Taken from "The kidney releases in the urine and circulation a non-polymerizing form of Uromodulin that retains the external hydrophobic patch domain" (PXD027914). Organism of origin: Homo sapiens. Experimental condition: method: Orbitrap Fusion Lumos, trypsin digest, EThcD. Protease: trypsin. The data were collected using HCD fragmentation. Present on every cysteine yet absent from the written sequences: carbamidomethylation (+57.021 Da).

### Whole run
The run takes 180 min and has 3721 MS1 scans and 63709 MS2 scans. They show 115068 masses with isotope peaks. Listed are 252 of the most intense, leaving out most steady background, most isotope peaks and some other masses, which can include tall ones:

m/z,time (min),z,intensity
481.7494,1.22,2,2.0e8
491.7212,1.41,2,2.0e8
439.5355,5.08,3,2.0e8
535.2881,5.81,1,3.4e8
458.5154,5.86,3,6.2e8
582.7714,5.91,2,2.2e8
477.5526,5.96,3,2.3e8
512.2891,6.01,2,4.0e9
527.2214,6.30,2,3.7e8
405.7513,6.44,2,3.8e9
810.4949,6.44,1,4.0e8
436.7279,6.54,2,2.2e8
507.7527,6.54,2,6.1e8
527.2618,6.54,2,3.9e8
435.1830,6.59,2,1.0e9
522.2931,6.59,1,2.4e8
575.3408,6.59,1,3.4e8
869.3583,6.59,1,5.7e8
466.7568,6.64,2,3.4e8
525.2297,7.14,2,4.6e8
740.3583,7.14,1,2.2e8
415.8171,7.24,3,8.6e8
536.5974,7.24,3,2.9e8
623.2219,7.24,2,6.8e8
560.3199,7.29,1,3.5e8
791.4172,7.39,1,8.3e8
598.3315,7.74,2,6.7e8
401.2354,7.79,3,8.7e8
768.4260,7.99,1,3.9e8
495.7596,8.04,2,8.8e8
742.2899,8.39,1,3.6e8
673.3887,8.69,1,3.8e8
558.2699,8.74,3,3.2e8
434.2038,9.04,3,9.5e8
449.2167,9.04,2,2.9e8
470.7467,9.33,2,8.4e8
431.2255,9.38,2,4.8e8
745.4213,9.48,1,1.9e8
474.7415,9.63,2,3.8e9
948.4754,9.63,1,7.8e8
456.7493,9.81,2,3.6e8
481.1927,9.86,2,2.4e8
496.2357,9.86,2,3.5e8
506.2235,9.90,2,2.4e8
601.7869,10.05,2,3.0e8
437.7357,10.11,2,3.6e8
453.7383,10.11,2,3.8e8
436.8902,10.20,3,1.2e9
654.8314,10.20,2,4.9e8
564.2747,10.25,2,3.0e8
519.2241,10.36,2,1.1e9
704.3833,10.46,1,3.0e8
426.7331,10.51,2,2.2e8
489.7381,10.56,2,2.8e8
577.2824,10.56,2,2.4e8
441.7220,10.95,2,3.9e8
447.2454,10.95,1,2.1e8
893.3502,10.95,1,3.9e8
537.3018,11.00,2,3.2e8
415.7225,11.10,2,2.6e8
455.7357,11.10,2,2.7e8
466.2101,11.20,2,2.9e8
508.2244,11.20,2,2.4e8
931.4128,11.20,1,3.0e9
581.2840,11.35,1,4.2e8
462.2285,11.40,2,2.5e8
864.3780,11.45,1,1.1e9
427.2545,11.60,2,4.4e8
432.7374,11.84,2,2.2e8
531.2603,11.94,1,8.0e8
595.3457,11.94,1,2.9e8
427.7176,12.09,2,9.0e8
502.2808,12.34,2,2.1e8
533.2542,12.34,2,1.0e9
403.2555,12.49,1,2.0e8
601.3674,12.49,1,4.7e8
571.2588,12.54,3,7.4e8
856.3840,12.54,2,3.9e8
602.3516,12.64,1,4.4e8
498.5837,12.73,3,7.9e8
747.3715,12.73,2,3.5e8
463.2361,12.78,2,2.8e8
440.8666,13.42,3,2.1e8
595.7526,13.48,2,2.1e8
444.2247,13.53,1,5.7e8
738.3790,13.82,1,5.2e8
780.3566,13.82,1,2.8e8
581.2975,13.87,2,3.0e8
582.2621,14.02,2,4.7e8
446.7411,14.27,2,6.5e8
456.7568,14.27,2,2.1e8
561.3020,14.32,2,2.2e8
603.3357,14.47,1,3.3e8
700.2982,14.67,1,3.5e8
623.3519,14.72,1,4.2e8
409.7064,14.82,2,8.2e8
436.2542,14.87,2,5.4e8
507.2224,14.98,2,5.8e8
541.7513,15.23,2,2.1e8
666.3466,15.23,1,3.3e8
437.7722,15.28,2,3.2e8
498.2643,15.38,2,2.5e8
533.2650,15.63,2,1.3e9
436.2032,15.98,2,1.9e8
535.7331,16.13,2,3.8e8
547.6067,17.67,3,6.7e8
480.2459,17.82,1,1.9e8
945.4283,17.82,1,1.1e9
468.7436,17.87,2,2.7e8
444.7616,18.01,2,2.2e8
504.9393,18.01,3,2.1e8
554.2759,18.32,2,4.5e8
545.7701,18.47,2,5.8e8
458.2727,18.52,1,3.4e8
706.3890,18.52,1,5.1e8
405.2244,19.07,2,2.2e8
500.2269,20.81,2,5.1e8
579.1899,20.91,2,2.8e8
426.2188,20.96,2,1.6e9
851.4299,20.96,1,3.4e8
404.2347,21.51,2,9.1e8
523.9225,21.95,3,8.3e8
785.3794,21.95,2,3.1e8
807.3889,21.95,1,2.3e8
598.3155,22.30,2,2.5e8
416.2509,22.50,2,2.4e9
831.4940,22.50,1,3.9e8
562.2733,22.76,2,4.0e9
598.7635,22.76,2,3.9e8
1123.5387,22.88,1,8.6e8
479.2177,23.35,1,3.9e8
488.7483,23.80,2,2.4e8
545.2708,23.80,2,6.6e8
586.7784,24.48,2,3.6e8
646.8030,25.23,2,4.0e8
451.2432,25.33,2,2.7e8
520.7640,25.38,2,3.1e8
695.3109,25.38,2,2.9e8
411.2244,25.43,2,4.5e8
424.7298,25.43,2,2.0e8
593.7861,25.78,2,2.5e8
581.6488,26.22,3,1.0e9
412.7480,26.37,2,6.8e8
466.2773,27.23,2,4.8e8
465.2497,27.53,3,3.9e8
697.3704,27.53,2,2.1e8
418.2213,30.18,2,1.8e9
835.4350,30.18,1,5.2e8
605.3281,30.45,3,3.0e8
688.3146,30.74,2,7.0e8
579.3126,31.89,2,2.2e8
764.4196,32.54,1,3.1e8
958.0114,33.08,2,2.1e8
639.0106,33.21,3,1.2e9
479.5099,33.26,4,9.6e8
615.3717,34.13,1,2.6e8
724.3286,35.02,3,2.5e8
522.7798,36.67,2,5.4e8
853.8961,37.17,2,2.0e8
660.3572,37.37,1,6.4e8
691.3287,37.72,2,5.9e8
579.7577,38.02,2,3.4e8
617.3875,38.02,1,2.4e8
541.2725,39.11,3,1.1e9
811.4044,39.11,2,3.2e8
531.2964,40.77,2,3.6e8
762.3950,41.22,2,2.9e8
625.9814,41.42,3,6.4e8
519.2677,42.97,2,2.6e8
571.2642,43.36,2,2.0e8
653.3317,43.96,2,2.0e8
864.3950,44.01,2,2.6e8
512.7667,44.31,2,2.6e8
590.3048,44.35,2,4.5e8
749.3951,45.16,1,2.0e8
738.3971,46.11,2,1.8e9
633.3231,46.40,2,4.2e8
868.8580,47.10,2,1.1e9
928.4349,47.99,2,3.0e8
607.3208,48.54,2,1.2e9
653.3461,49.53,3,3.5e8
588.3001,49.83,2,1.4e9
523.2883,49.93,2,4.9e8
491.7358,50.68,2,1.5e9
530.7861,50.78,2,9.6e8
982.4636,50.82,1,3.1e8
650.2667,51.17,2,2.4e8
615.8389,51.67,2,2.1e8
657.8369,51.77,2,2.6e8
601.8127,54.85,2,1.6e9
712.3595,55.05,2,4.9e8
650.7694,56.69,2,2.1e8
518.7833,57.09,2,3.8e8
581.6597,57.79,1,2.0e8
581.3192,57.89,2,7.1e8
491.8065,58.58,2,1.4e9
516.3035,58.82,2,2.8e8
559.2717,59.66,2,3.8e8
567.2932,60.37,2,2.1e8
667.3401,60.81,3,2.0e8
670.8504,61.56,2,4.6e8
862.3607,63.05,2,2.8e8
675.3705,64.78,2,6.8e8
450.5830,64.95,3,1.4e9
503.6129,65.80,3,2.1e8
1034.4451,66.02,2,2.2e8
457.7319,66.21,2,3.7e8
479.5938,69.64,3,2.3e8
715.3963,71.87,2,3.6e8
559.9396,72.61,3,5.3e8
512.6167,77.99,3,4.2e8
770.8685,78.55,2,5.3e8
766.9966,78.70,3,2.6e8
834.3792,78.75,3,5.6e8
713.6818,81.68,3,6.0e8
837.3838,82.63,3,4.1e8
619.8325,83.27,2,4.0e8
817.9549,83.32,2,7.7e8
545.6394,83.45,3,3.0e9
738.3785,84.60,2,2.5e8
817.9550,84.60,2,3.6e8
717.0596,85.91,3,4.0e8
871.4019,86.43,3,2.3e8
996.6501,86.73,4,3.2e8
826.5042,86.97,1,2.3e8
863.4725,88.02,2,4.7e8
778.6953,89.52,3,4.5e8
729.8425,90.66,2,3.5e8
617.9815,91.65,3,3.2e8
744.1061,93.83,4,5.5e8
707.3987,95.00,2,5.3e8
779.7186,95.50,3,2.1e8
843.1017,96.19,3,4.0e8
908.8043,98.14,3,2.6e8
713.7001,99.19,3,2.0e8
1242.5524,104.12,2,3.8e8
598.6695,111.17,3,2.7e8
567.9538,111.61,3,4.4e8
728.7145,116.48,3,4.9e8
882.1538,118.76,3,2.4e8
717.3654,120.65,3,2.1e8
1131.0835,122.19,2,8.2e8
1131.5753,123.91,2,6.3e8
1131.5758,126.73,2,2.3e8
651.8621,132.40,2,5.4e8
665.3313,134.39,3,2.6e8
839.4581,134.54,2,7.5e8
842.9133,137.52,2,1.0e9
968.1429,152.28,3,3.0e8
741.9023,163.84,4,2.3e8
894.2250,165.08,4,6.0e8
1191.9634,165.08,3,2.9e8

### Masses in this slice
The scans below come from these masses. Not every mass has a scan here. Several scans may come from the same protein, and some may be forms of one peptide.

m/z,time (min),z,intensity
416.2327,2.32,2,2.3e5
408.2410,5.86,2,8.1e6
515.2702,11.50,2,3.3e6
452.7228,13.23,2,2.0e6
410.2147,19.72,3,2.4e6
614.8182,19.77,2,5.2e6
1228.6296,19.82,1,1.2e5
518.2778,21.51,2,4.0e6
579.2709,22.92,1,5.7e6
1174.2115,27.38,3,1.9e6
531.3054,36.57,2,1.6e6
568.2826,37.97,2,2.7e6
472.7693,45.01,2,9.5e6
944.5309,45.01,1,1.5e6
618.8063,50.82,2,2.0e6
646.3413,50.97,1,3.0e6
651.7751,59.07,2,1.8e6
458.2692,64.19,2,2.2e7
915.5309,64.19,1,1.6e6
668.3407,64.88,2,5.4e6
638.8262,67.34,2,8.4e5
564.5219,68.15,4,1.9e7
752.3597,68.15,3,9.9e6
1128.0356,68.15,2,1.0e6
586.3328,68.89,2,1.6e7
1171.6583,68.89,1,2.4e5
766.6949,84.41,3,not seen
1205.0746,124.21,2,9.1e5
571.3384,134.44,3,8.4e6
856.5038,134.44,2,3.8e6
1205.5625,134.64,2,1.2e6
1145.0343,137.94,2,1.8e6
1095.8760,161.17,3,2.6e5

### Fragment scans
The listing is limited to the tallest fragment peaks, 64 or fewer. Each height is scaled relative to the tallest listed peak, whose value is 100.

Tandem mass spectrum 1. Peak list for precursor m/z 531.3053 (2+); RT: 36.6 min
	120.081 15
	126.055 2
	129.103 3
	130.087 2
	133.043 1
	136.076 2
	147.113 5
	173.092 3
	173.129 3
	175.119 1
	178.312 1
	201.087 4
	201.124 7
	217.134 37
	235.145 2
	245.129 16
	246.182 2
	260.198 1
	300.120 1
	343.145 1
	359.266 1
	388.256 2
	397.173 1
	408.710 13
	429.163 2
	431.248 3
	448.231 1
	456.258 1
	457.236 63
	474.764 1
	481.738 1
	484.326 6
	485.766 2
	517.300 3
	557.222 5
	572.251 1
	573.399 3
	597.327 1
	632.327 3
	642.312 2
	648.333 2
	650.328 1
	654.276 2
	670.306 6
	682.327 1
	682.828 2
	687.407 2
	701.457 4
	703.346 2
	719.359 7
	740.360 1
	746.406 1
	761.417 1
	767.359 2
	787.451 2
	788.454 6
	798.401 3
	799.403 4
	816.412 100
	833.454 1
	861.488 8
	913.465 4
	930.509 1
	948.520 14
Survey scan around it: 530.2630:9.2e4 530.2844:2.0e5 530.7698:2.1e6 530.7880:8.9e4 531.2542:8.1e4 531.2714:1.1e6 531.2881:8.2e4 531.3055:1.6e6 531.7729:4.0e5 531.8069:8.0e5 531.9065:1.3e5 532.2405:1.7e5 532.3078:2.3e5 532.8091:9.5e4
Leading candidate: ISCQTLIVK
Reliability: 0.99
Protein: Glycoprotein integral membrane protein 1 (GINM1, Q9NU53)
Labelled peaks: 147.113 is y(1), 246.182 is y(2), 359.266 is y(3), 573.399 is y(5), 701.457 is y(6), 861.488 is y(7), 431.248 is y(7) 2+, 948.520 is y(8), 474.764 is y(8) 2+, 201.124 is b(2), 703.346 is b(6), 129.103 is y(1)-H2O, 130.087 is y(1)-NH3, 930.509 is y(8)-H2O, 343.145 is b(3)-H2O, 572.251 is b(5)-H2O, 799.403 is b(7)-NH3, 173.129 is a(2), 133.043 is imm. C(cam)

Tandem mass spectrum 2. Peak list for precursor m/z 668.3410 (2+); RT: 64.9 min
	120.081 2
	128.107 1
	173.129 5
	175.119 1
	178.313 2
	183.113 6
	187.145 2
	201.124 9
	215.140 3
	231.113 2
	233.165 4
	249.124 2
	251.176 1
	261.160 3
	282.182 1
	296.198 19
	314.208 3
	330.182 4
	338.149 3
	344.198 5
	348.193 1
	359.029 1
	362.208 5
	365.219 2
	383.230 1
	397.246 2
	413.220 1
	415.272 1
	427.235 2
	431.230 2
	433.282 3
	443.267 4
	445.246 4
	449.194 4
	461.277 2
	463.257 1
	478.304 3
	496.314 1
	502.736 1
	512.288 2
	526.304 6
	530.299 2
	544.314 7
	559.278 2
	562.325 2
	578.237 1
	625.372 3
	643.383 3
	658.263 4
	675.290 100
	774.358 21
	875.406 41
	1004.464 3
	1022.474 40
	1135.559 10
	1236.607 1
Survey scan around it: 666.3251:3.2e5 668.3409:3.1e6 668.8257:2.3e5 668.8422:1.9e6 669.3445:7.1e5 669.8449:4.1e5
Leading candidate: VTIFTVPENCR
Reliability: 0.99
Protein: Desmocollin-1 (DSC1, Q08554), a common contaminant
Labelled peaks: 175.119 is y(1), 449.194 is y(3), 578.237 is y(4), 675.290 is y(5), 338.149 is y(5) 2+, 774.358 is y(6), 875.406 is y(7), 1022.474 is y(8), 1135.559 is y(9), 1236.607 is y(10), 201.124 is b(2), 314.208 is b(3), 461.277 is b(4), 562.325 is b(5), 658.263 is y(5)-NH3, 1004.464 is y(8)-H2O, 502.736 is y(8)-H2O 2+, 559.278 is y(9)-H2O 2+, 183.113 is b(2)-H2O, 296.198 is b(3)-H2O, 443.267 is b(4)-H2O, 544.314 is b(5)-H2O, 643.383 is b(6)-H2O, 173.129 is a(2), 433.282 is a(4), 187.145 is int(TI-CO), 215.140 is int(TI), 231.113 is int(FT-H2O), 233.165 is int(IF-CO), 249.124 is int(FT), 261.160 is int(IF), 330.182 is int(FTV-H2O), 344.198 is int(TIF-H2O), 348.193 is int(FTV), 362.208 is int(TIF), 445.246 is int(FTVP), 463.257 is int(TIFT), 120.081 is imm. F

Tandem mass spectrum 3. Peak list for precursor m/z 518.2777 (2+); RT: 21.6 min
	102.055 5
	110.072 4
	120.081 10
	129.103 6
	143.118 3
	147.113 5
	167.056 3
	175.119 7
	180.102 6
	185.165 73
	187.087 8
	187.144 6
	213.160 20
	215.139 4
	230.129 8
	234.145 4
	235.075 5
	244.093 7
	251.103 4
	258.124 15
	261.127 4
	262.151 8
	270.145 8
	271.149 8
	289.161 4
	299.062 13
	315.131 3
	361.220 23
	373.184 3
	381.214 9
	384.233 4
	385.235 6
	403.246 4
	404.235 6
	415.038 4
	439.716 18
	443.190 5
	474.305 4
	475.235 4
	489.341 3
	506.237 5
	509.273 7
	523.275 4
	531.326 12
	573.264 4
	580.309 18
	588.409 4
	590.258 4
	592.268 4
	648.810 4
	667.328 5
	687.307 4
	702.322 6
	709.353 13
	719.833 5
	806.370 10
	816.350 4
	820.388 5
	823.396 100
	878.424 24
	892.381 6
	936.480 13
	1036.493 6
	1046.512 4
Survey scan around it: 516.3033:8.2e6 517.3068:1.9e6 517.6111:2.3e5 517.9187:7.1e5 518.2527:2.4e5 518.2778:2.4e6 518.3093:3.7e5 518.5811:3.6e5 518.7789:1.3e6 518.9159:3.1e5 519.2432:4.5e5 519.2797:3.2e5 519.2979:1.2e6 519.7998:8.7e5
Leading candidate: VINEAQFSK
Reliability: 0.99
Protein: Desmocollin-1 (DSC1, Q08554), a common contaminant
Labelled peaks: 147.113 is y(1), 234.145 is y(2), 381.214 is y(3), 509.273 is y(4), 580.309 is y(5), 709.353 is y(6), 823.396 is y(7), 936.480 is y(8), 213.160 is b(2), 129.103 is y(1)-H2O, 806.370 is y(7)-NH3, 185.165 is a(2), 244.093 is int(NE), 315.131 is int(NEA), 443.190 is int(NEAQ), 102.055 is imm. E, 120.081 is imm. F

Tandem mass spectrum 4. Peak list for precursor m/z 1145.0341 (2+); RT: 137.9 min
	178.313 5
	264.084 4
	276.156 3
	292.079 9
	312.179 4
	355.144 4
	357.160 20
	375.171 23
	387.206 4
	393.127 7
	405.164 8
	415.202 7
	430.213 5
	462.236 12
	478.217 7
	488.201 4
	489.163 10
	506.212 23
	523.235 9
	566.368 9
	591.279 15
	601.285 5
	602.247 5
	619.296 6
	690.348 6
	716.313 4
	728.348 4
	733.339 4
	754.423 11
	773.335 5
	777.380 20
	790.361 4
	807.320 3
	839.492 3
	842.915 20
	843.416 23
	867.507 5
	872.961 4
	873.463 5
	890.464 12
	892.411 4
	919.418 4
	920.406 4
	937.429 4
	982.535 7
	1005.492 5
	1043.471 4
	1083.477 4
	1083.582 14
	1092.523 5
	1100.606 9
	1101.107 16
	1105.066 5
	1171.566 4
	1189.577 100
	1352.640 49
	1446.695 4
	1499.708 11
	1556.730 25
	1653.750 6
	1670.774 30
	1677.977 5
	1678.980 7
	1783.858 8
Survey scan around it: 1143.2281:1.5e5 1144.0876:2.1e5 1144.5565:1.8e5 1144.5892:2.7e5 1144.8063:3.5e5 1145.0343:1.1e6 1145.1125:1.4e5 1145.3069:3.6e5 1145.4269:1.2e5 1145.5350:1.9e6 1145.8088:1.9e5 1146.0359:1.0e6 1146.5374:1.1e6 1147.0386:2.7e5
Leading candidate: LTCMINGFYPSDISVEWEK
Reliability: 0.99
Labelled peaks: 276.156 is y(2), 462.236 is y(3), 591.279 is y(4), 690.348 is y(5), 777.380 is y(6), 890.464 is y(7), 1005.492 is y(8), 1092.523 is y(9), 1189.577 is y(10), 1352.640 is y(11), 1499.708 is y(12), 1556.730 is y(13), 1670.774 is y(14), 1783.858 is y(15), 375.171 is b(3), 506.212 is b(4), 619.296 is b(5), 733.339 is b(6), 790.361 is b(7), 937.429 is b(8), 1171.566 is y(10)-H2O, 1653.750 is y(14)-NH3, 357.160 is b(3)-H2O, 488.201 is b(4)-H2O, 601.285 is b(5)-H2O, 716.313 is b(6)-NH3, 773.335 is b(7)-NH3, 919.418 is b(8)-H2O, 920.406 is b(8)-NH3, 1083.477 is b(9)-NH3, 478.217 is a(4), 264.084 is int(CM-CO), 292.079 is int(CM), 393.127 is int(TCM), 405.164 is int(CMI), 415.202 is int(VEW)

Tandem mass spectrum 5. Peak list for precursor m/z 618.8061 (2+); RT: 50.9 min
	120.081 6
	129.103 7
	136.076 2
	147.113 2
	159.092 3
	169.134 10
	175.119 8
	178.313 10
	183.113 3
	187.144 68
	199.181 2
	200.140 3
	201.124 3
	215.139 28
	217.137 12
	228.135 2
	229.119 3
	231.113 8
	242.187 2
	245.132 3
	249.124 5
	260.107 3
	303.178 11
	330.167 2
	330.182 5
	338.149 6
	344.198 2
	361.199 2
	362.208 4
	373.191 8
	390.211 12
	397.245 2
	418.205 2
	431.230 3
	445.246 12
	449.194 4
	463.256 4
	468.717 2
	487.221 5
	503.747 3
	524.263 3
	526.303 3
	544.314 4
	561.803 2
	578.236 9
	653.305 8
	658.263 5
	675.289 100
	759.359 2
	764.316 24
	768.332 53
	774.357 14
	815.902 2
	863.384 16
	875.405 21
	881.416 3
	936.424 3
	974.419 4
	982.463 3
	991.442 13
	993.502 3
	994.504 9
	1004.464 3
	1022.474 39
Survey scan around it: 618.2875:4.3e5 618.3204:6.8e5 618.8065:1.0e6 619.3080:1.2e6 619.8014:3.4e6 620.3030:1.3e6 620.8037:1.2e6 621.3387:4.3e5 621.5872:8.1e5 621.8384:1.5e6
Against scan 2, the neutral mass is about 99.07 Da lighter. Recurring here: that scan's y(1), y(3), y(4), y(5), y(5) 2+, y(6), y(7) and y(8). Shifted by that mass: that scan's b(3) to 215.139 (b(2) here), b(4) to 362.208 (b(3) here), b(5) to 463.256 (b(4) here).
Leading candidate: TIFTVPENCR
Reliability: 0.99
Protein: Desmocollin-1 (DSC1, Q08554), a common contaminant
Labelled peaks: 175.119 is y(1), 449.194 is y(3), 578.236 is y(4), 675.289 is y(5), 338.149 is y(5) 2+, 774.357 is y(6), 875.405 is y(7), 1022.474 is y(8), 215.139 is b(2), 362.208 is b(3), 463.256 is b(4), 658.263 is y(5)-NH3, 1004.464 is y(8)-H2O, 344.198 is b(3)-H2O, 445.246 is b(4)-H2O, 544.314 is b(5)-H2O, 187.144 is a(2), 183.113 is int(TV-H2O), 201.124 is int(TV), 231.113 is int(FT-H2O), 249.124 is int(FT), 120.081 is imm. F

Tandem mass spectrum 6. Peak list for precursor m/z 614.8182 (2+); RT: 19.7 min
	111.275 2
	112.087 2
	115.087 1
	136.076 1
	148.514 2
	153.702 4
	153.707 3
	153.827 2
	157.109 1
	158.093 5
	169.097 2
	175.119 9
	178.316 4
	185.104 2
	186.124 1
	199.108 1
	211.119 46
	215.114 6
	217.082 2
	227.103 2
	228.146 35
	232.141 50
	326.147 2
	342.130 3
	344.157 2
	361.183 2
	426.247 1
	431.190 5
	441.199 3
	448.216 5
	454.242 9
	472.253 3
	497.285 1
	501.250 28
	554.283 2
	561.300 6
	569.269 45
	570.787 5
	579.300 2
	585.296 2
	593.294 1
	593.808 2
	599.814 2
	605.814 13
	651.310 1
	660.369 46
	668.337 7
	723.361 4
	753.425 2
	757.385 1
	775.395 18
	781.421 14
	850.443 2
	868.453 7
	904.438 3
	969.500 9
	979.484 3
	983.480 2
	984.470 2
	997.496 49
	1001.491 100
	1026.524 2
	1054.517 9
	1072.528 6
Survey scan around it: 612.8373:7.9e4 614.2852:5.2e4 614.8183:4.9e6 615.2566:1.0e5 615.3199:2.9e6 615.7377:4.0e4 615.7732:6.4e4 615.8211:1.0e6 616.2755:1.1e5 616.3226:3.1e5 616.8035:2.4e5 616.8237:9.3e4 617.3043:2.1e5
Leading candidate: ARPEDVISEGR
Reliability: 0.99
Protein: 3-mercaptopyruvate sulfurtransferase (MPST, P25325)
Labelled peaks: 175.119 is y(1), 232.141 is y(2), 361.183 is y(3), 448.216 is y(4), 561.300 is y(5), 660.369 is y(6), 775.395 is y(7), 904.438 is y(8), 1001.491 is y(9), 501.250 is y(9) 2+, 579.300 is y(10) 2+, 228.146 is b(2), 454.242 is b(4), 569.269 is b(5), 668.337 is b(6), 781.421 is b(7), 868.453 is b(8), 997.496 is b(9), 1054.517 is b(10), 157.109 is y(1)-H2O, 158.093 is y(1)-NH3, 215.114 is y(2)-NH3, 344.157 is y(3)-NH3, 431.190 is y(4)-NH3, 757.385 is y(7)-H2O, 983.480 is y(9)-H2O, 984.470 is y(9)-NH3, 570.787 is y(10)-NH3 2+, 211.119 is b(2)-NH3, 651.310 is b(6)-NH3, 850.443 is b(8)-H2O, 979.484 is b(9)-H2O, 426.247 is a(4), 753.425 is a(7), 969.500 is a(9), 1026.524 is a(10), 605.814 is p-H2O 2+, 199.108 is int(PE-CO), 217.082 is int(SE), 227.103 is int(PE), 342.130 is int(PED), 441.199 is int(PEDV), 554.283 is int(PEDVI), 112.087 is imm. R-NH3

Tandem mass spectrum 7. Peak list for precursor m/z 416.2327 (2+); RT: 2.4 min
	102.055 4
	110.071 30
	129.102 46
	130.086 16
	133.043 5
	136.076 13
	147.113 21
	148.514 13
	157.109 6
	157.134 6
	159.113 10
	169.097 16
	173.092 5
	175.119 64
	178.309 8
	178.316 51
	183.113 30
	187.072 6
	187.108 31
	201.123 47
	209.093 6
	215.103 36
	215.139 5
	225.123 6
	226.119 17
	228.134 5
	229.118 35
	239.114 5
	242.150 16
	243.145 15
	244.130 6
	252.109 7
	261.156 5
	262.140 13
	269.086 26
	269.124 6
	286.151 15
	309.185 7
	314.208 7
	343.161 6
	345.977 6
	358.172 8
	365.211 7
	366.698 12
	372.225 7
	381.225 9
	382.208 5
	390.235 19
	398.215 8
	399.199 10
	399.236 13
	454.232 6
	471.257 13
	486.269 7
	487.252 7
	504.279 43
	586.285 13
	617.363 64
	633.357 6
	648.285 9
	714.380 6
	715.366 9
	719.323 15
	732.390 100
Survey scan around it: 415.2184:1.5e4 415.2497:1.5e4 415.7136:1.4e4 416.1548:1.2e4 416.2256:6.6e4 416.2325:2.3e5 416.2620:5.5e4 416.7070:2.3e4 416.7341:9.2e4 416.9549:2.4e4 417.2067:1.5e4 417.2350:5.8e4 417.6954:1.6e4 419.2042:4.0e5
Leading candidate: VDINKDK
Reliability: 0.99
Protein: Alcohol dehydrogenase class-3 (ADH5, P11766) (or a close relative)
Labelled peaks: 147.113 is y(1), 262.140 is y(2), 390.235 is y(3), 504.279 is y(4), 617.363 is y(5), 309.185 is y(5) 2+, 732.390 is y(6), 366.698 is y(6) 2+, 215.103 is b(2), 129.102 is y(1)-H2O, 130.086 is y(1)-NH3, 244.130 is y(2)-H2O, 372.225 is y(3)-H2O, 486.269 is y(4)-H2O, 487.252 is y(4)-NH3, 714.380 is y(6)-H2O, 715.366 is y(6)-NH3, 187.108 is a(2), 343.161 is int(DIN), 358.172 is int(NKD), 471.257 is int(DINK)

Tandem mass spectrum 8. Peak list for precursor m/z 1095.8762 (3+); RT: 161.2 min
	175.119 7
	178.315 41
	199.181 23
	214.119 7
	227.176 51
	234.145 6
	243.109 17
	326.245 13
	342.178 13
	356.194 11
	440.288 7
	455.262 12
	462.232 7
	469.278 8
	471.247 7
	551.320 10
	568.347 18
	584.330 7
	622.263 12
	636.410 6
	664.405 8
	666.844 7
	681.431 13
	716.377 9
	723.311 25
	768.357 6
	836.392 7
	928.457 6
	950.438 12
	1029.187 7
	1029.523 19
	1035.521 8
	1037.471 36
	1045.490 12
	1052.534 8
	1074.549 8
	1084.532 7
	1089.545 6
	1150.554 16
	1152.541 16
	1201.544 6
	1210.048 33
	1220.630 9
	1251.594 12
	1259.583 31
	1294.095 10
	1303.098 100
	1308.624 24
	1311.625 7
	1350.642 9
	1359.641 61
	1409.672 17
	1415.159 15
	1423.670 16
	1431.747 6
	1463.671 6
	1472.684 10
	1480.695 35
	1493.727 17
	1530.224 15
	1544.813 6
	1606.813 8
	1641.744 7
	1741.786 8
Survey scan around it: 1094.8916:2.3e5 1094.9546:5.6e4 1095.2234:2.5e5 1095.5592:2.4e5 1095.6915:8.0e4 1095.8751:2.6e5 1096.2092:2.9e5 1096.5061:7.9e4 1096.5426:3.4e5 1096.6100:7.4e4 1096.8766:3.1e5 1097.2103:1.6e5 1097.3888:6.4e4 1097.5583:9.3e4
Leading candidate: ILVNQLSVDDVNVLTCATGTLSNLTCNNSK and a sodium ion in place of a proton (+21.982 Da), position not fixed by the fragments
Reliability: 0.90
Protein: Junction plakoglobin (JUP, P14923)
Labelled peaks: 234.145 is y(2), 462.232 is y(4), 622.263 is y(5), 723.311 is y(6), 836.392 is y(7), 950.438 is y(8), 1037.471 is y(9), 1150.554 is y(10), 1251.594 is y(11), 1308.624 is y(12), 1409.672 is y(13), 1741.786 is y(16), 1152.541 is y(21) 2+, 1210.048 is y(22) 2+, 1259.583 is y(23) 2+, 1303.098 is y(24) 2+, 1359.641 is y(25) 2+, 1423.670 is y(26) 2+, 1530.224 is y(28) 2+, 227.176 is b(2), 326.245 is b(3), 440.288 is b(4), 568.347 is b(5), 681.431 is b(6), 1431.747 is b(13), 1463.671 is y(14)-NH3, 1201.544 is y(22)-NH3 2+, 1294.095 is y(24)-H2O 2+, 1350.642 is y(25)-H2O 2+, 1415.159 is y(26)-NH3 2+, 551.320 is b(5)-NH3, 664.405 is b(6)-NH3, 199.181 is a(2), 214.119 is int(VN), 243.109 is int(NQ), 342.178 is int(VNQ), 356.194 is int(NQL), 455.262 is int(LVNQ)

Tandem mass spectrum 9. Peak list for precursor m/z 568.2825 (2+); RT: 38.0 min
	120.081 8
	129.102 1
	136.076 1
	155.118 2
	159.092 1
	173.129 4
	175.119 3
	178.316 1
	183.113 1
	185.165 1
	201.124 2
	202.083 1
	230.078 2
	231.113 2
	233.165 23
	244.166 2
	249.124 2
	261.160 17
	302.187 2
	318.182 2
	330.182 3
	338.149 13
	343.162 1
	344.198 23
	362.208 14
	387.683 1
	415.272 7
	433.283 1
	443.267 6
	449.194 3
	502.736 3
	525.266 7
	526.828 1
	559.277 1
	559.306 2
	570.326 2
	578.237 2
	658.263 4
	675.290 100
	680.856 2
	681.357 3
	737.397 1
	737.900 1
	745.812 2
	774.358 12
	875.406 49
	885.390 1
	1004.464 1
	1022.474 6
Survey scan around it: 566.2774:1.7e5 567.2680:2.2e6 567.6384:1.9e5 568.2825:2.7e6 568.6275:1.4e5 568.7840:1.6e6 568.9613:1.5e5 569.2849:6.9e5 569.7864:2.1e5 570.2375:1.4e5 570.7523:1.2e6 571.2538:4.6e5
Relative to scan 5, the neutral mass is about 101.05 Da lighter. Recurring here: that scan's y(1), y(3), y(4), y(5), y(5) 2+, y(6), y(7) and y(8). Shifted by that mass: that scan's b(3) to 261.160 (b(2) here), b(4) to 362.208 (b(3) here).
Leading candidate: IFTVPENCR
Reliability: 0.99
Protein: Desmocollin-1 (DSC1, Q08554), a common contaminant
Labelled peaks: 175.119 is y(1), 449.194 is y(3), 578.237 is y(4), 675.290 is y(5), 338.149 is y(5) 2+, 774.358 is y(6), 387.683 is y(6) 2+, 875.406 is y(7), 1022.474 is y(8), 261.160 is b(2), 362.208 is b(3), 658.263 is y(5)-NH3, 1004.464 is y(8)-H2O, 502.736 is y(8)-H2O 2+, 344.198 is b(3)-H2O, 443.267 is b(4)-H2O, 233.165 is a(2), 559.277 is p-H2O 2+, 173.129 is int(TV-CO), 183.113 is int(TV-H2O), 201.124 is int(TV), 231.113 is int(FT-H2O), 249.124 is int(FT), 120.081 is imm. F

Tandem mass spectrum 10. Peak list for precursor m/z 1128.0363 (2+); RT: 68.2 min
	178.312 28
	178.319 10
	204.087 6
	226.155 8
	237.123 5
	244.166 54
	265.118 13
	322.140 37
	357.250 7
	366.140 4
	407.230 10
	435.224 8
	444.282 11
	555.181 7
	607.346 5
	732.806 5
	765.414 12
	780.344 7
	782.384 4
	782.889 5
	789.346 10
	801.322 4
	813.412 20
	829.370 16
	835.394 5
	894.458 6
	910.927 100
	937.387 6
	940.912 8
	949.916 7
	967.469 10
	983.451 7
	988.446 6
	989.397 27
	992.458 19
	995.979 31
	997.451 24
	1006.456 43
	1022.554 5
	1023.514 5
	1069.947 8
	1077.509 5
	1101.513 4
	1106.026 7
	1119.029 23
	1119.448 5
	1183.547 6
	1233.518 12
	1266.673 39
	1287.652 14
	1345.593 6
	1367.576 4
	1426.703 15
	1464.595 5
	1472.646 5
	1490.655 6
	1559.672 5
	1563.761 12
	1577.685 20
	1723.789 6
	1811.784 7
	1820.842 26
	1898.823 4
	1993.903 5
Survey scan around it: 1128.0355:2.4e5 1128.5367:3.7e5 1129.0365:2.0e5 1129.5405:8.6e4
Leading candidate: TYGLPCHCPFKEGTYSLPK
Reliability: 0.99
Protein: Ganglioside GM2 activator (GM2A, P17900)
Labelled peaks: 244.166 is y(2), 357.250 is y(3), 444.282 is y(4), 607.346 is y(5), 765.414 is y(7), 894.458 is y(8), 1022.554 is y(9), 1266.673 is y(11), 1426.703 is y(12), 1563.761 is y(13), 782.384 is y(13) 2+, 1723.789 is y(14), 1820.842 is y(15), 910.927 is y(15) 2+, 967.469 is y(16) 2+, 995.979 is y(17) 2+, 1077.509 is y(18) 2+, 265.118 is b(2), 322.140 is b(3), 435.224 is b(4), 829.370 is b(7), 989.397 is b(8), 1233.518 is b(10), 1490.655 is b(12), 1811.784 is b(15), 1898.823 is b(16), 949.916 is b(16) 2+, 1006.456 is b(17) 2+, 226.155 is y(2)-H2O, 1472.646 is b(12)-H2O, 940.912 is b(16)-H2O 2+, 1993.903 is b(17)-H2O, 997.451 is b(17)-H2O 2+, 237.123 is a(2), 407.230 is a(4), 1119.029 is p-H2O 2+, 555.181 is int(PCHC), 782.889 is y(13) 2+ M+1

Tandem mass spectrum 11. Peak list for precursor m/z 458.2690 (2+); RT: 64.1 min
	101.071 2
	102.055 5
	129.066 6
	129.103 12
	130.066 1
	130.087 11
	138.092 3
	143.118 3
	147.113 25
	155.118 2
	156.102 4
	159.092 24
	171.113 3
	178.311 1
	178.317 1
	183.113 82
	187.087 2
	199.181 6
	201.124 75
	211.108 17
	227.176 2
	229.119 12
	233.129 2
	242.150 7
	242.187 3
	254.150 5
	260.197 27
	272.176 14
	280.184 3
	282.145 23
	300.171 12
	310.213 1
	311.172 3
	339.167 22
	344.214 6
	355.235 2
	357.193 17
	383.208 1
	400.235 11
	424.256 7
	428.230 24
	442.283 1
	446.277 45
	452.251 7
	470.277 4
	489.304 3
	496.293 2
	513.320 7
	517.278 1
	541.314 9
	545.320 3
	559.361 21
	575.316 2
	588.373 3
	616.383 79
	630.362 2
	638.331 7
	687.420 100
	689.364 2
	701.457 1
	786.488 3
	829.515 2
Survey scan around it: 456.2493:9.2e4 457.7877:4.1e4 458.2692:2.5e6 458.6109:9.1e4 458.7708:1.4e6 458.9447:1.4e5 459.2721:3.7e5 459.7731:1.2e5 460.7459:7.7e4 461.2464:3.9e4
Leading candidate: EVAGLWIK
Reliability: 0.99
Protein: Ganglioside GM2 activator (GM2A, P17900)
Labelled peaks: 147.113 is y(1), 260.197 is y(2), 446.277 is y(3), 559.361 is y(4), 280.184 is y(4) 2+, 616.383 is y(5), 687.420 is y(6), 344.214 is y(6) 2+, 786.488 is y(7), 229.119 is b(2), 129.103 is y(1)-H2O, 130.087 is y(1)-NH3, 242.187 is y(2)-H2O, 211.108 is b(2)-H2O, 282.145 is b(3)-H2O, 339.167 is b(4)-H2O, 452.251 is b(5)-H2O, 638.331 is b(6)-H2O, 102.055 is a(1), 201.124 is a(2), 101.071 is int(AG-CO), 129.066 is int(AG), 143.118 is int(VA-CO), 171.113 is int(VA), 242.150 is int(AGL), 272.176 is int(LW-CO), 300.171 is int(LW), 357.193 is int(GLW), 428.230 is int(AGLW), 470.277 is int(GLWI), 159.092 is imm. W

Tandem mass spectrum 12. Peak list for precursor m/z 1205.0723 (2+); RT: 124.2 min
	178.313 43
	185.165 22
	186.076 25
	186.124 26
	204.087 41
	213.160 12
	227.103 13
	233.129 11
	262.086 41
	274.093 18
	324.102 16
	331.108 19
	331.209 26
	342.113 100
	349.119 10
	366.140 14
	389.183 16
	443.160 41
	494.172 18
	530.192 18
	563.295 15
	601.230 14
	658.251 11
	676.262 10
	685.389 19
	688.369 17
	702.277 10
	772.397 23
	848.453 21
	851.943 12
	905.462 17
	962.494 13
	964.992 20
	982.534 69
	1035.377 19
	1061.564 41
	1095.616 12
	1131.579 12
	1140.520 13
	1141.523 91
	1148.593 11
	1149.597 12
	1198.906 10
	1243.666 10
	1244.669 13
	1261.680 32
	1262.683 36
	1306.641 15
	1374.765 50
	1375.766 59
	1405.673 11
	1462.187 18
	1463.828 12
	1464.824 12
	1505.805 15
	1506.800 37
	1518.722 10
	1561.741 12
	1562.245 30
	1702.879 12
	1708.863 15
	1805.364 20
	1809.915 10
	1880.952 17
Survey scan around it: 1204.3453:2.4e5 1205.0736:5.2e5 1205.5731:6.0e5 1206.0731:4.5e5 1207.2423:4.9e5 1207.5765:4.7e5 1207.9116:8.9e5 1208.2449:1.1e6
Leading candidate: STGKPTLYNVSLIMSDTASTCY
Reliability: 0.99
Labelled peaks: 342.113 is y(2), 443.160 is y(3), 530.192 is y(4), 601.230 is y(5), 702.277 is y(6), 1035.377 is y(9), 685.389 is b(7), 848.453 is b(8), 962.494 is b(9), 1061.564 is b(10), 1148.593 is b(11), 1261.680 is b(12), 1374.765 is b(13), 1505.805 is b(14), 324.102 is y(2)-H2O, 1131.579 is b(11)-NH3, 1243.666 is b(12)-H2O, 331.108 is int(STC-H2O), 349.119 is int(STC), 688.369 is int(PTLYNV), 1149.597 is b(11) M+1, 1244.669 is b(12)-H2O M+1, 1262.683 is b(12) M+1, 1375.766 is b(13) M+1

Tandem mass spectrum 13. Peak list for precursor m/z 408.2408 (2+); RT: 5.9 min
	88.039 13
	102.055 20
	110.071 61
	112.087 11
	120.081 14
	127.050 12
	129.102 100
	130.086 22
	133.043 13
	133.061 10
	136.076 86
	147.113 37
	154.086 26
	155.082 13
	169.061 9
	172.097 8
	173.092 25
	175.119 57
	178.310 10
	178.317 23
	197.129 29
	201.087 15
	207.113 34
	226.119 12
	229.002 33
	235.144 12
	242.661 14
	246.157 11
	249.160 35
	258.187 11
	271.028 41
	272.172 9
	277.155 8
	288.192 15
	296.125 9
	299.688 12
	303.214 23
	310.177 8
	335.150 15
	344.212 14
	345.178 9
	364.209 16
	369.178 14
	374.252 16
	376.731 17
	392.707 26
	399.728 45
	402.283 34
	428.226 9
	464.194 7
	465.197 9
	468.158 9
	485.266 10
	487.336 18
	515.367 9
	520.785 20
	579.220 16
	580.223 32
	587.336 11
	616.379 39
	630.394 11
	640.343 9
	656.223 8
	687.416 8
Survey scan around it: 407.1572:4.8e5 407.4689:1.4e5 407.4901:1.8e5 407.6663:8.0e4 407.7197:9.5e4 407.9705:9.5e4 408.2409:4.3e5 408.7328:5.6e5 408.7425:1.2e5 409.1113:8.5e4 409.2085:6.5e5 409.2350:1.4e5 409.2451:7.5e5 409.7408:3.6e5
Leading candidate: QGDLVRK
Reliability: 0.99
Protein: Glycine--tRNA ligase (GARS1, P41250)
Labelled peaks: 147.113 is y(1), 303.214 is y(2), 402.283 is y(3), 515.367 is y(4), 258.187 is y(4) 2+, 630.394 is y(5), 687.416 is y(6), 344.212 is y(6) 2+, 129.102 is y(1)-H2O, 130.086 is y(1)-NH3, 169.061 is b(2)-NH3, 399.728 is p-NH3 2+, 88.039 is imm. D, 112.087 is imm. R-NH3

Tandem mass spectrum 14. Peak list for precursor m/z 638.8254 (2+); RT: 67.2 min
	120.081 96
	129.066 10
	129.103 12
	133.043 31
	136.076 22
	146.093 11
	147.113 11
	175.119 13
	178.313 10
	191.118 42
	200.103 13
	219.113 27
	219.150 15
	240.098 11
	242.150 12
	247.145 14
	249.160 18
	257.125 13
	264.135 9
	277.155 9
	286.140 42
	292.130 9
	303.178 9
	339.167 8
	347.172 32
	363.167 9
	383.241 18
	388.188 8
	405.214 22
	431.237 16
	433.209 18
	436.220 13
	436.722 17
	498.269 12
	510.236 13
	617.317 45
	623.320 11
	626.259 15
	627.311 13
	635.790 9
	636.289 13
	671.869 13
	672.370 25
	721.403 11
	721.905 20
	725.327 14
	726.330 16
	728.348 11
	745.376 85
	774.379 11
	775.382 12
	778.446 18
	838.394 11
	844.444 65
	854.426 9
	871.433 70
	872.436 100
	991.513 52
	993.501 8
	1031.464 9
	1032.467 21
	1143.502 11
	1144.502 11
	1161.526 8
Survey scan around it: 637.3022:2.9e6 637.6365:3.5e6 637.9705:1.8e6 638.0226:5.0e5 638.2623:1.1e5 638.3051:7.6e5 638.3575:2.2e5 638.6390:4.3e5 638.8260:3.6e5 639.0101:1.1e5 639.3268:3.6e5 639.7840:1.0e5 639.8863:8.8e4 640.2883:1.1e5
Leading candidate: ADVFVQWQQR
Reliability: 0.99
Labelled peaks: 175.119 is y(1), 303.178 is y(2), 431.237 is y(3), 617.317 is y(4), 745.376 is y(5), 844.444 is y(6), 991.513 is y(7), 286.140 is b(3), 433.209 is b(4), 728.348 is y(5)-NH3, 405.214 is a(4), 120.081 is imm. F

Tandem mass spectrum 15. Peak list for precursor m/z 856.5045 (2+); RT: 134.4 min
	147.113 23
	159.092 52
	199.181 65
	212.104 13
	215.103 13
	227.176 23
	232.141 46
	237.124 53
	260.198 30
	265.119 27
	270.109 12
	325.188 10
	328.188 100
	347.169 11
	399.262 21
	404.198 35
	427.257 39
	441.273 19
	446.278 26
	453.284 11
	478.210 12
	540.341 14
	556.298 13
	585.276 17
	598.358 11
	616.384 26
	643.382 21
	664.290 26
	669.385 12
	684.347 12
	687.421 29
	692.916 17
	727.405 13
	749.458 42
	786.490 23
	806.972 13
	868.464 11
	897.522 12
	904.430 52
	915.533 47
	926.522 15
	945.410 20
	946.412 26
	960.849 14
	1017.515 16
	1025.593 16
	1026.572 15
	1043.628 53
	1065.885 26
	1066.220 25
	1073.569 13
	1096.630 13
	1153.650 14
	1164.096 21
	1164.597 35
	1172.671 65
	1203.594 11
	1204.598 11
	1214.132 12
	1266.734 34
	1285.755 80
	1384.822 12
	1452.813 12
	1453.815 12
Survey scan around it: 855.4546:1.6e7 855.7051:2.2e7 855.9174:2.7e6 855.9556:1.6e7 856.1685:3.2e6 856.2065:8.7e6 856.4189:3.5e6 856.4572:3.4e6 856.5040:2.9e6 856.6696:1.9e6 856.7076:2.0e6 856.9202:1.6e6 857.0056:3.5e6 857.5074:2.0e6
Compared with scan 11, the neutral mass is about 796.47 Da heavier. Recurring here: scan 11's y(1), y(2), y(3), y(5), y(6) and y(7). Moved by the same mass: scan 11's b(2) to 1025.593 (b(9) here).
Leading candidate: VDLVLEKEVAGLWIK
Reliability: 0.99
Protein: Ganglioside GM2 activator (GM2A, P17900)
Labelled peaks: 147.113 is y(1), 260.198 is y(2), 446.278 is y(3), 616.384 is y(5), 687.421 is y(6), 786.490 is y(7), 915.533 is y(8), 1043.628 is y(9), 1172.671 is y(10), 1285.755 is y(11), 643.382 is y(11) 2+, 1384.822 is y(12), 692.916 is y(12) 2+, 749.458 is y(13) 2+, 806.972 is y(14) 2+, 215.103 is b(2), 328.188 is b(3), 427.257 is b(4), 540.341 is b(5), 669.385 is b(6), 926.522 is b(8), 1025.593 is b(9), 1096.630 is b(10), 1153.650 is b(11), 1266.734 is b(12), 1452.813 is b(13), 897.522 is y(8)-H2O, 399.262 is a(4), 441.273 is int(DLVL), 159.092 is imm. W, 1453.815 is b(13) M+1

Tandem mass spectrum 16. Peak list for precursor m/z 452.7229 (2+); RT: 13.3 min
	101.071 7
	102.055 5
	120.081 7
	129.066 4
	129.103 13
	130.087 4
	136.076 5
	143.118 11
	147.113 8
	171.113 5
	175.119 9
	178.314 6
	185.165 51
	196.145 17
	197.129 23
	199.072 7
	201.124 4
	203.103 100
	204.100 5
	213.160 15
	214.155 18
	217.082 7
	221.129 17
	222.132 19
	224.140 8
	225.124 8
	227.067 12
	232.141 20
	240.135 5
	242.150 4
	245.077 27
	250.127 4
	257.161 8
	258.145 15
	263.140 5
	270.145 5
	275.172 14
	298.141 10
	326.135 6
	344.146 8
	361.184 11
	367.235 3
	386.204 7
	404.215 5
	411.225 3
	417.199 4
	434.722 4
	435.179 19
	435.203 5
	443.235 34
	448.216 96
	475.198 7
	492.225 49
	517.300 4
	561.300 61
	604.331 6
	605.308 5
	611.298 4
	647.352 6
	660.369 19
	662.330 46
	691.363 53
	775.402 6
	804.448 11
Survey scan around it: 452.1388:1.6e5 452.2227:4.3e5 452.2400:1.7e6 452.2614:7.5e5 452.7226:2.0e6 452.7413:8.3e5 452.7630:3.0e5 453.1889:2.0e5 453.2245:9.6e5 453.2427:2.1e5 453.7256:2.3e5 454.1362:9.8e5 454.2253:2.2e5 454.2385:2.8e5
Against scan 6, this peptide measures about 324.19 Da lighter. The peaks in common include that scan's y(1), y(2), y(3), y(4), y(5), y(6) and y(7). Moved by the same mass: scan 6's b(5) to 245.077 (b(2) here), b(6) to 344.146 (b(3) here).
Leading candidate: EDVISEGR
Reliability: 0.99
Protein: 3-mercaptopyruvate sulfurtransferase (MPST, P25325)
Labelled peaks: 175.119 is y(1), 232.141 is y(2), 361.184 is y(3), 448.216 is y(4), 561.300 is y(5), 660.369 is y(6), 775.402 is y(7), 245.077 is b(2), 344.146 is b(3), 227.067 is b(2)-H2O, 326.135 is b(3)-H2O, 102.055 is a(1), 217.082 is a(2)

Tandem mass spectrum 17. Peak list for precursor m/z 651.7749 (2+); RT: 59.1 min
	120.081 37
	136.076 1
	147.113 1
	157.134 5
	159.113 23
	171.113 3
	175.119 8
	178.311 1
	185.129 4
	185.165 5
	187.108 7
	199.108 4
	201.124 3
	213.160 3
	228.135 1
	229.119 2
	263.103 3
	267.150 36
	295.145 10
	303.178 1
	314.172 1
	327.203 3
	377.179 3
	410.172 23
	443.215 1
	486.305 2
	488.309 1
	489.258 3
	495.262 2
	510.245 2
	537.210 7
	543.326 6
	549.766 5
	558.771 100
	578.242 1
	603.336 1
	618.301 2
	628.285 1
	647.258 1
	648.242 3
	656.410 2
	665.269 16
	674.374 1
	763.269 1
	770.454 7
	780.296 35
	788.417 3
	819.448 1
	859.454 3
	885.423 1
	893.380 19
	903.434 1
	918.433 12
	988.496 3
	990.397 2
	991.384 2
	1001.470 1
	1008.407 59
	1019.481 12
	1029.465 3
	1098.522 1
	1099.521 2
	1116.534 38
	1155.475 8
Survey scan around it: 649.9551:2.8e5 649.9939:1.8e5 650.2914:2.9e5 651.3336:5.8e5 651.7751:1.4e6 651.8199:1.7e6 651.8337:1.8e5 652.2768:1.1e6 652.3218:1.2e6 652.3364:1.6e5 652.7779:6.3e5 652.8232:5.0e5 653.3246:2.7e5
Leading candidate: FFDIDQCSDR
Reliability: 0.99
Protein: 3-mercaptopyruvate sulfurtransferase (MPST, P25325)
Labelled peaks: 175.119 is y(1), 377.179 is y(3), 537.210 is y(4), 665.269 is y(5), 780.296 is y(6), 893.380 is y(7), 1008.407 is y(8), 1155.475 is y(9), 578.242 is y(9) 2+, 295.145 is b(2), 410.172 is b(3), 647.258 is y(5)-H2O, 648.242 is y(5)-NH3, 763.269 is y(6)-NH3, 990.397 is y(8)-H2O, 991.384 is y(8)-NH3, 267.150 is a(2), 201.124 is int(DI-CO), 229.119 is int(DI), 263.103 is int(FD), 120.081 is imm. F

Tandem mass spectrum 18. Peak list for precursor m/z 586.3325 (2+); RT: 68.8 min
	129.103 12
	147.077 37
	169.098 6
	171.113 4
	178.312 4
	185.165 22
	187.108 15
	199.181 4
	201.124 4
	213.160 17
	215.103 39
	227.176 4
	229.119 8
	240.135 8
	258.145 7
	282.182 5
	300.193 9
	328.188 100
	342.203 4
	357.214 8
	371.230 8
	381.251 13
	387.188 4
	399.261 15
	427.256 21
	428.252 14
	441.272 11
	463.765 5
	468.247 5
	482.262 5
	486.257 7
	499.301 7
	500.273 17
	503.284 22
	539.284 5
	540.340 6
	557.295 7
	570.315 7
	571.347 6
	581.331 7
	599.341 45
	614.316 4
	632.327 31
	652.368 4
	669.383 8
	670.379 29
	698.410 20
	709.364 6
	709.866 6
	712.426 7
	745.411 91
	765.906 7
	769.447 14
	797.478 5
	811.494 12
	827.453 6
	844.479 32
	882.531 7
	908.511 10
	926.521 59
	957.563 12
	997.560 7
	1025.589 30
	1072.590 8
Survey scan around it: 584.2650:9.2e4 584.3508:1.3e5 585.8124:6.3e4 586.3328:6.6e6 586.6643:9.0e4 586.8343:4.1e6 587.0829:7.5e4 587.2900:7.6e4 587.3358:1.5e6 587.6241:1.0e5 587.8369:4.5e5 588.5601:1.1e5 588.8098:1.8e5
Compared with scan 15, this peptide measures about 540.34 Da lighter. Recurring here: scan 15's b(2), b(3), b(4), b(5), b(6), b(8) and b(9). Shifted by that mass: that scan's y(6) to 147.077 (y(2) here), y(9) to 503.284 (y(5) here), y(10) to 632.327 (y(6) here), y(11) to 745.411 (y(7) here), y(12) to 844.479 (y(8) here).
Leading candidate: VDLVLEKEVAG
Reliability: 0.99
Protein: Ganglioside GM2 activator (GM2A, P17900)
Labelled peaks: 147.077 is y(2), 503.284 is y(5), 632.327 is y(6), 745.411 is y(7), 844.479 is y(8), 957.563 is y(9), 1072.590 is y(10), 215.103 is b(2), 328.188 is b(3), 427.256 is b(4), 540.340 is b(5), 669.383 is b(6), 797.478 is b(7), 926.521 is b(8), 463.765 is b(8) 2+, 1025.589 is b(9), 486.257 is y(5)-NH3, 614.316 is y(6)-H2O, 827.453 is y(8)-NH3, 908.511 is b(8)-H2O, 187.108 is a(2), 300.193 is a(3), 399.261 is a(4), 171.113 is int(VA), 185.165 is int(LV-CO), 201.124 is int(DL-CO), 213.160 is int(LV), 229.119 is int(DL), 240.135 is int(EK-H2O), 258.145 is int(EK), 342.203 is int(VLE), 357.214 is int(KEV), 371.230 is int(LEK), 387.188 is int(EKE), 428.252 is int(KEVA), 441.272 is int(DLVL), 500.273 is int(LEKE)

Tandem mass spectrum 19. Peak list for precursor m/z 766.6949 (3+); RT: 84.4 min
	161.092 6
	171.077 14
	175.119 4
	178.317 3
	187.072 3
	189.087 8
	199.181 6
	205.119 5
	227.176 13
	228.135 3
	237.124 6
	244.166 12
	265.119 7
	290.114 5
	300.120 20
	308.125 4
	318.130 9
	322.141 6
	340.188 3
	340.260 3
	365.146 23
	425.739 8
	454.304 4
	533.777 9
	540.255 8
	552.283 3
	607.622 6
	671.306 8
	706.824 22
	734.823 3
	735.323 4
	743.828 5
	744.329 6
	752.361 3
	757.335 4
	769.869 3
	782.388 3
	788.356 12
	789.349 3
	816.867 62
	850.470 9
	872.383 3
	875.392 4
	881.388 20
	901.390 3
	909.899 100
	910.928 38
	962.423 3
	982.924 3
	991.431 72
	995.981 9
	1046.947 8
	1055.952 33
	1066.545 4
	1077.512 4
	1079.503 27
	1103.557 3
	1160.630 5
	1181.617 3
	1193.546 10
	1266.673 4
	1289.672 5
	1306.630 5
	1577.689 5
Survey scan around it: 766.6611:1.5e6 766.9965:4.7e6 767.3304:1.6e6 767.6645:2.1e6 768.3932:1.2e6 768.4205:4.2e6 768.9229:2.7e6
Leading candidate: [+43.0058]-TYGLPCHCPFKEGTYSLPK
Reliability: 0.40
Close rivals: other, 0.60
Protein: Ganglioside GM2 activator (GM2A, P17900), if the peptide is right
Labelled peaks: 244.166 is y(2), 1266.673 is y(11), 782.388 is y(13) 2+, 910.928 is y(15) 2+, 995.981 is y(17) 2+, 1077.512 is y(18) 2+, 308.125 is b(2), 365.146 is b(3), 290.114 is b(2)-H2O

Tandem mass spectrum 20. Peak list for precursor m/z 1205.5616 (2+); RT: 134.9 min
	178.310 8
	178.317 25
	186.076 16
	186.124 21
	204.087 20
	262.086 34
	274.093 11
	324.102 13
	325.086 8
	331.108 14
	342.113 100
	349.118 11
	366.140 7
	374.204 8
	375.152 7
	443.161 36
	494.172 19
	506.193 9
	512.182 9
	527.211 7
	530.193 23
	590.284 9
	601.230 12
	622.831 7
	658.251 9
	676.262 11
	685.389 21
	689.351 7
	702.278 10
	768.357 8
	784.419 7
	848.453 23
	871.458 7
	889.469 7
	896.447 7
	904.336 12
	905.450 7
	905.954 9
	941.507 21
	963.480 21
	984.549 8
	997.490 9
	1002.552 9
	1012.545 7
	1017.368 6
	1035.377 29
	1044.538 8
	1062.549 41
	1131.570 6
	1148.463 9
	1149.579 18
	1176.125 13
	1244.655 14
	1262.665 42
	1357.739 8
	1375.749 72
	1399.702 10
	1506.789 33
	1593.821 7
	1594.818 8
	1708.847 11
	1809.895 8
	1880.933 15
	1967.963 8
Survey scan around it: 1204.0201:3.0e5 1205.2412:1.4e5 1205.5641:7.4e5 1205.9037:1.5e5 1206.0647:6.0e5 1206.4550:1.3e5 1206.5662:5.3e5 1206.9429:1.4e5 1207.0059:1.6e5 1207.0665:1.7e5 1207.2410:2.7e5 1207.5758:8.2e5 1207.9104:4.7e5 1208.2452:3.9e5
Relative to scan 12, the neutral mass is about 0.98 Da heavier. Shared peaks include that scan's b(7), b(8), y(2), y(3), y(4), y(5), y(6) and y(9). Shifted by that mass: that scan's b(9) to 963.480, b(10) to 1062.549, b(11) to 1149.579, b(12) to 1262.665, b(13) to 1375.749.
Leading candidate: STGKPTLYN[+0.9840]VSLIMSDTASTCY
Reliability: 0.99
Labelled peaks: 342.113 is y(2), 443.161 is y(3), 530.193 is y(4), 601.230 is y(5), 702.278 is y(6), 904.336 is y(8), 1035.377 is y(9), 1148.463 is y(10), 374.204 is b(4), 685.389 is b(7), 848.453 is b(8), 963.480 is b(9), 1062.549 is b(10), 1149.579 is b(11), 1262.665 is b(12), 1375.749 is b(13), 1506.789 is b(14), 1593.821 is b(15), 1708.847 is b(16), 1809.895 is b(17), 905.450 is b(17) 2+, 1880.933 is b(18), 1967.963 is b(19), 324.102 is y(2)-H2O, 512.182 is y(4)-H2O, 1017.368 is y(9)-H2O, 1044.538 is b(10)-H2O, 1131.570 is b(11)-H2O, 1244.655 is b(12)-H2O, 622.831 is b(12)-H2O 2+, 1357.739 is b(13)-H2O, 896.447 is b(17)-H2O 2+, 186.124 is int(GK), 262.086 is int(TC), 331.108 is int(STC-H2O), 349.118 is int(STC), 375.152 is int(SDTA), 590.284 is int(PTLYN[+0.9840]), 689.351 is int(PTLYN[+0.9840]V), 905.954 is b(17) 2+ M+1, 1594.818 is b(15) M+1

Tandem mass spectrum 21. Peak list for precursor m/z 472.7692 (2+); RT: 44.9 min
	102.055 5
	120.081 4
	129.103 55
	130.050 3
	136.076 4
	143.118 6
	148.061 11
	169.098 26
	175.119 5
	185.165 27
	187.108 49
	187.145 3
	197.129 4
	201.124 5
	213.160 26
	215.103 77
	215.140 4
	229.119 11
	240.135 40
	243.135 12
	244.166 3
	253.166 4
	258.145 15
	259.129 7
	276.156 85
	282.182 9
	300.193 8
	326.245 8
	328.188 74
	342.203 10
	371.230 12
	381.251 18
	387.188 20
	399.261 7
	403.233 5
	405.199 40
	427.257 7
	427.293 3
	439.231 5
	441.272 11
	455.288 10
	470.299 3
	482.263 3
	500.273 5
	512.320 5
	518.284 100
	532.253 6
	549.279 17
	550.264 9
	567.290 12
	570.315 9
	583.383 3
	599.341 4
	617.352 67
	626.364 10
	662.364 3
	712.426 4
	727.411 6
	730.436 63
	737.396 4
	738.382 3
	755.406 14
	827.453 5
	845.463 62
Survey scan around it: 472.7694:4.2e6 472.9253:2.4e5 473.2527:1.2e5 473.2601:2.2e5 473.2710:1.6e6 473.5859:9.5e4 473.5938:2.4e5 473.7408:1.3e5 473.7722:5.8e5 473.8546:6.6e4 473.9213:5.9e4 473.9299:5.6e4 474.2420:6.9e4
Against scan 18, this peptide measures about 227.13 Da lighter. Shared peaks include that scan's b(2), b(3) and b(4). Moved by the same mass: scan 18's y(5) to 276.156 (y(2) here), y(6) to 405.199 (y(3) here), y(7) to 518.284 (y(4) here), y(8) to 617.352 (y(5) here), y(9) to 730.436 (y(6) here).
Leading candidate: VDLVLEKE
Reliability: 0.99
Protein: Ganglioside GM2 activator (GM2A, P17900)
Labelled peaks: 148.061 is y(1), 276.156 is y(2), 405.199 is y(3), 518.284 is y(4), 617.352 is y(5), 730.436 is y(6), 845.463 is y(7), 215.103 is b(2), 328.188 is b(3), 427.257 is b(4), 130.050 is y(1)-H2O, 258.145 is y(2)-H2O, 259.129 is y(2)-NH3, 387.188 is y(3)-H2O, 500.273 is y(4)-H2O, 599.341 is y(5)-H2O, 712.426 is y(6)-H2O, 827.453 is y(7)-H2O, 187.108 is a(2), 300.193 is a(3), 399.261 is a(4), 185.165 is int(LV-CO), 201.124 is int(DL-CO), 213.160 is int(LV), 215.140 is int(LE-CO), 229.119 is int(DL), 243.135 is int(LE), 326.245 is int(LVL), 342.203 is int(VLE), 371.230 is int(LEK), 441.272 is int(DLVL), 455.288 is int(LVLE), 470.299 is int(VLEK), 102.055 is imm. E

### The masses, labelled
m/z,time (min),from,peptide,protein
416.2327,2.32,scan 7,VDINKDK,ADH5 (or a close relative)
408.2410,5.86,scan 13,QGDLVRK,GARS1
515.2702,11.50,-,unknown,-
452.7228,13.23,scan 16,EDVISEGR,MPST
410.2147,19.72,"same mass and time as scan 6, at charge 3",ARPEDVISEGR,MPST
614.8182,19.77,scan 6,ARPEDVISEGR,MPST
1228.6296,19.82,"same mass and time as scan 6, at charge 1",ARPEDVISEGR,MPST
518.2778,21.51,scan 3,VINEAQFSK,"DSC1, a contaminant"
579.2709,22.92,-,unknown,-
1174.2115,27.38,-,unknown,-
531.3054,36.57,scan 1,ISCQTLIVK,GINM1
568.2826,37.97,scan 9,IFTVPENCR,"DSC1, a contaminant"
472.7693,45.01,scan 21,VDLVLEKE,GM2A
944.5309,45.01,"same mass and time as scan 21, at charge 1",VDLVLEKE,GM2A
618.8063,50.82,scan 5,TIFTVPENCR,"DSC1, a contaminant"
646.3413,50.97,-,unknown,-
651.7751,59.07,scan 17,FFDIDQCSDR,MPST
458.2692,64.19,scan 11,EVAGLWIK,GM2A
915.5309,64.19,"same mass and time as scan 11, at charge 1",EVAGLWIK,GM2A
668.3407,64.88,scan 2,VTIFTVPENCR,"DSC1, a contaminant"
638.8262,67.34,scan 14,ADVFVQWQQR,-
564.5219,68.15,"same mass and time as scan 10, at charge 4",TYGLPCHCPFKEGTYSLPK,GM2A
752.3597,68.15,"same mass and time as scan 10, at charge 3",TYGLPCHCPFKEGTYSLPK,GM2A
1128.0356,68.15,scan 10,TYGLPCHCPFKEGTYSLPK,GM2A
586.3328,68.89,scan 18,VDLVLEKEVAG,GM2A
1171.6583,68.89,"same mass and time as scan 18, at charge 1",VDLVLEKEVAG,GM2A
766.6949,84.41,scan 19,[+43.0058]-TYGLPCHCPFKEGTYSLPK (only a guess),"GM2A, if the peptide is right"
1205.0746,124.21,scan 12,STGKPTLYNVSLIMSDTASTCY,-
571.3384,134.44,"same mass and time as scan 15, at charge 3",VDLVLEKEVAGLWIK,GM2A
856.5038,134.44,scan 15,VDLVLEKEVAGLWIK,GM2A
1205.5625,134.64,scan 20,STGKPTLYN[+0.9840]VSLIMSDTASTCY,-
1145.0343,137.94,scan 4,LTCMINGFYPSDISVEWEK,-
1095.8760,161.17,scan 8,ILVNQLSVDDVNVLTCATGTLSNLTCNNSK + a sodium ion in place of a proton (+21.982 Da) (site open),JUP

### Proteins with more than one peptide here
- Scans 2, 3, 5 and 9: 4 peptides of Desmocollin-1 (DSC1, Q08554), a common contaminant. These scans cover residues 246-256 and 436-444 of its 894 residues.
- Scans 6, 16 and 17: 3 peptides of 3-mercaptopyruvate sulfurtransferase (MPST, P25325). These scans cover residues 59-68 and 283-293 of its 297 residues.
- Scans 10, 11, 15, 18 and 21: 5 peptides of Ganglioside GM2 activator (GM2A, P17900). These scans cover residues 82-96 and 131-149 of its 193 residues. Scan 19 may belong here too.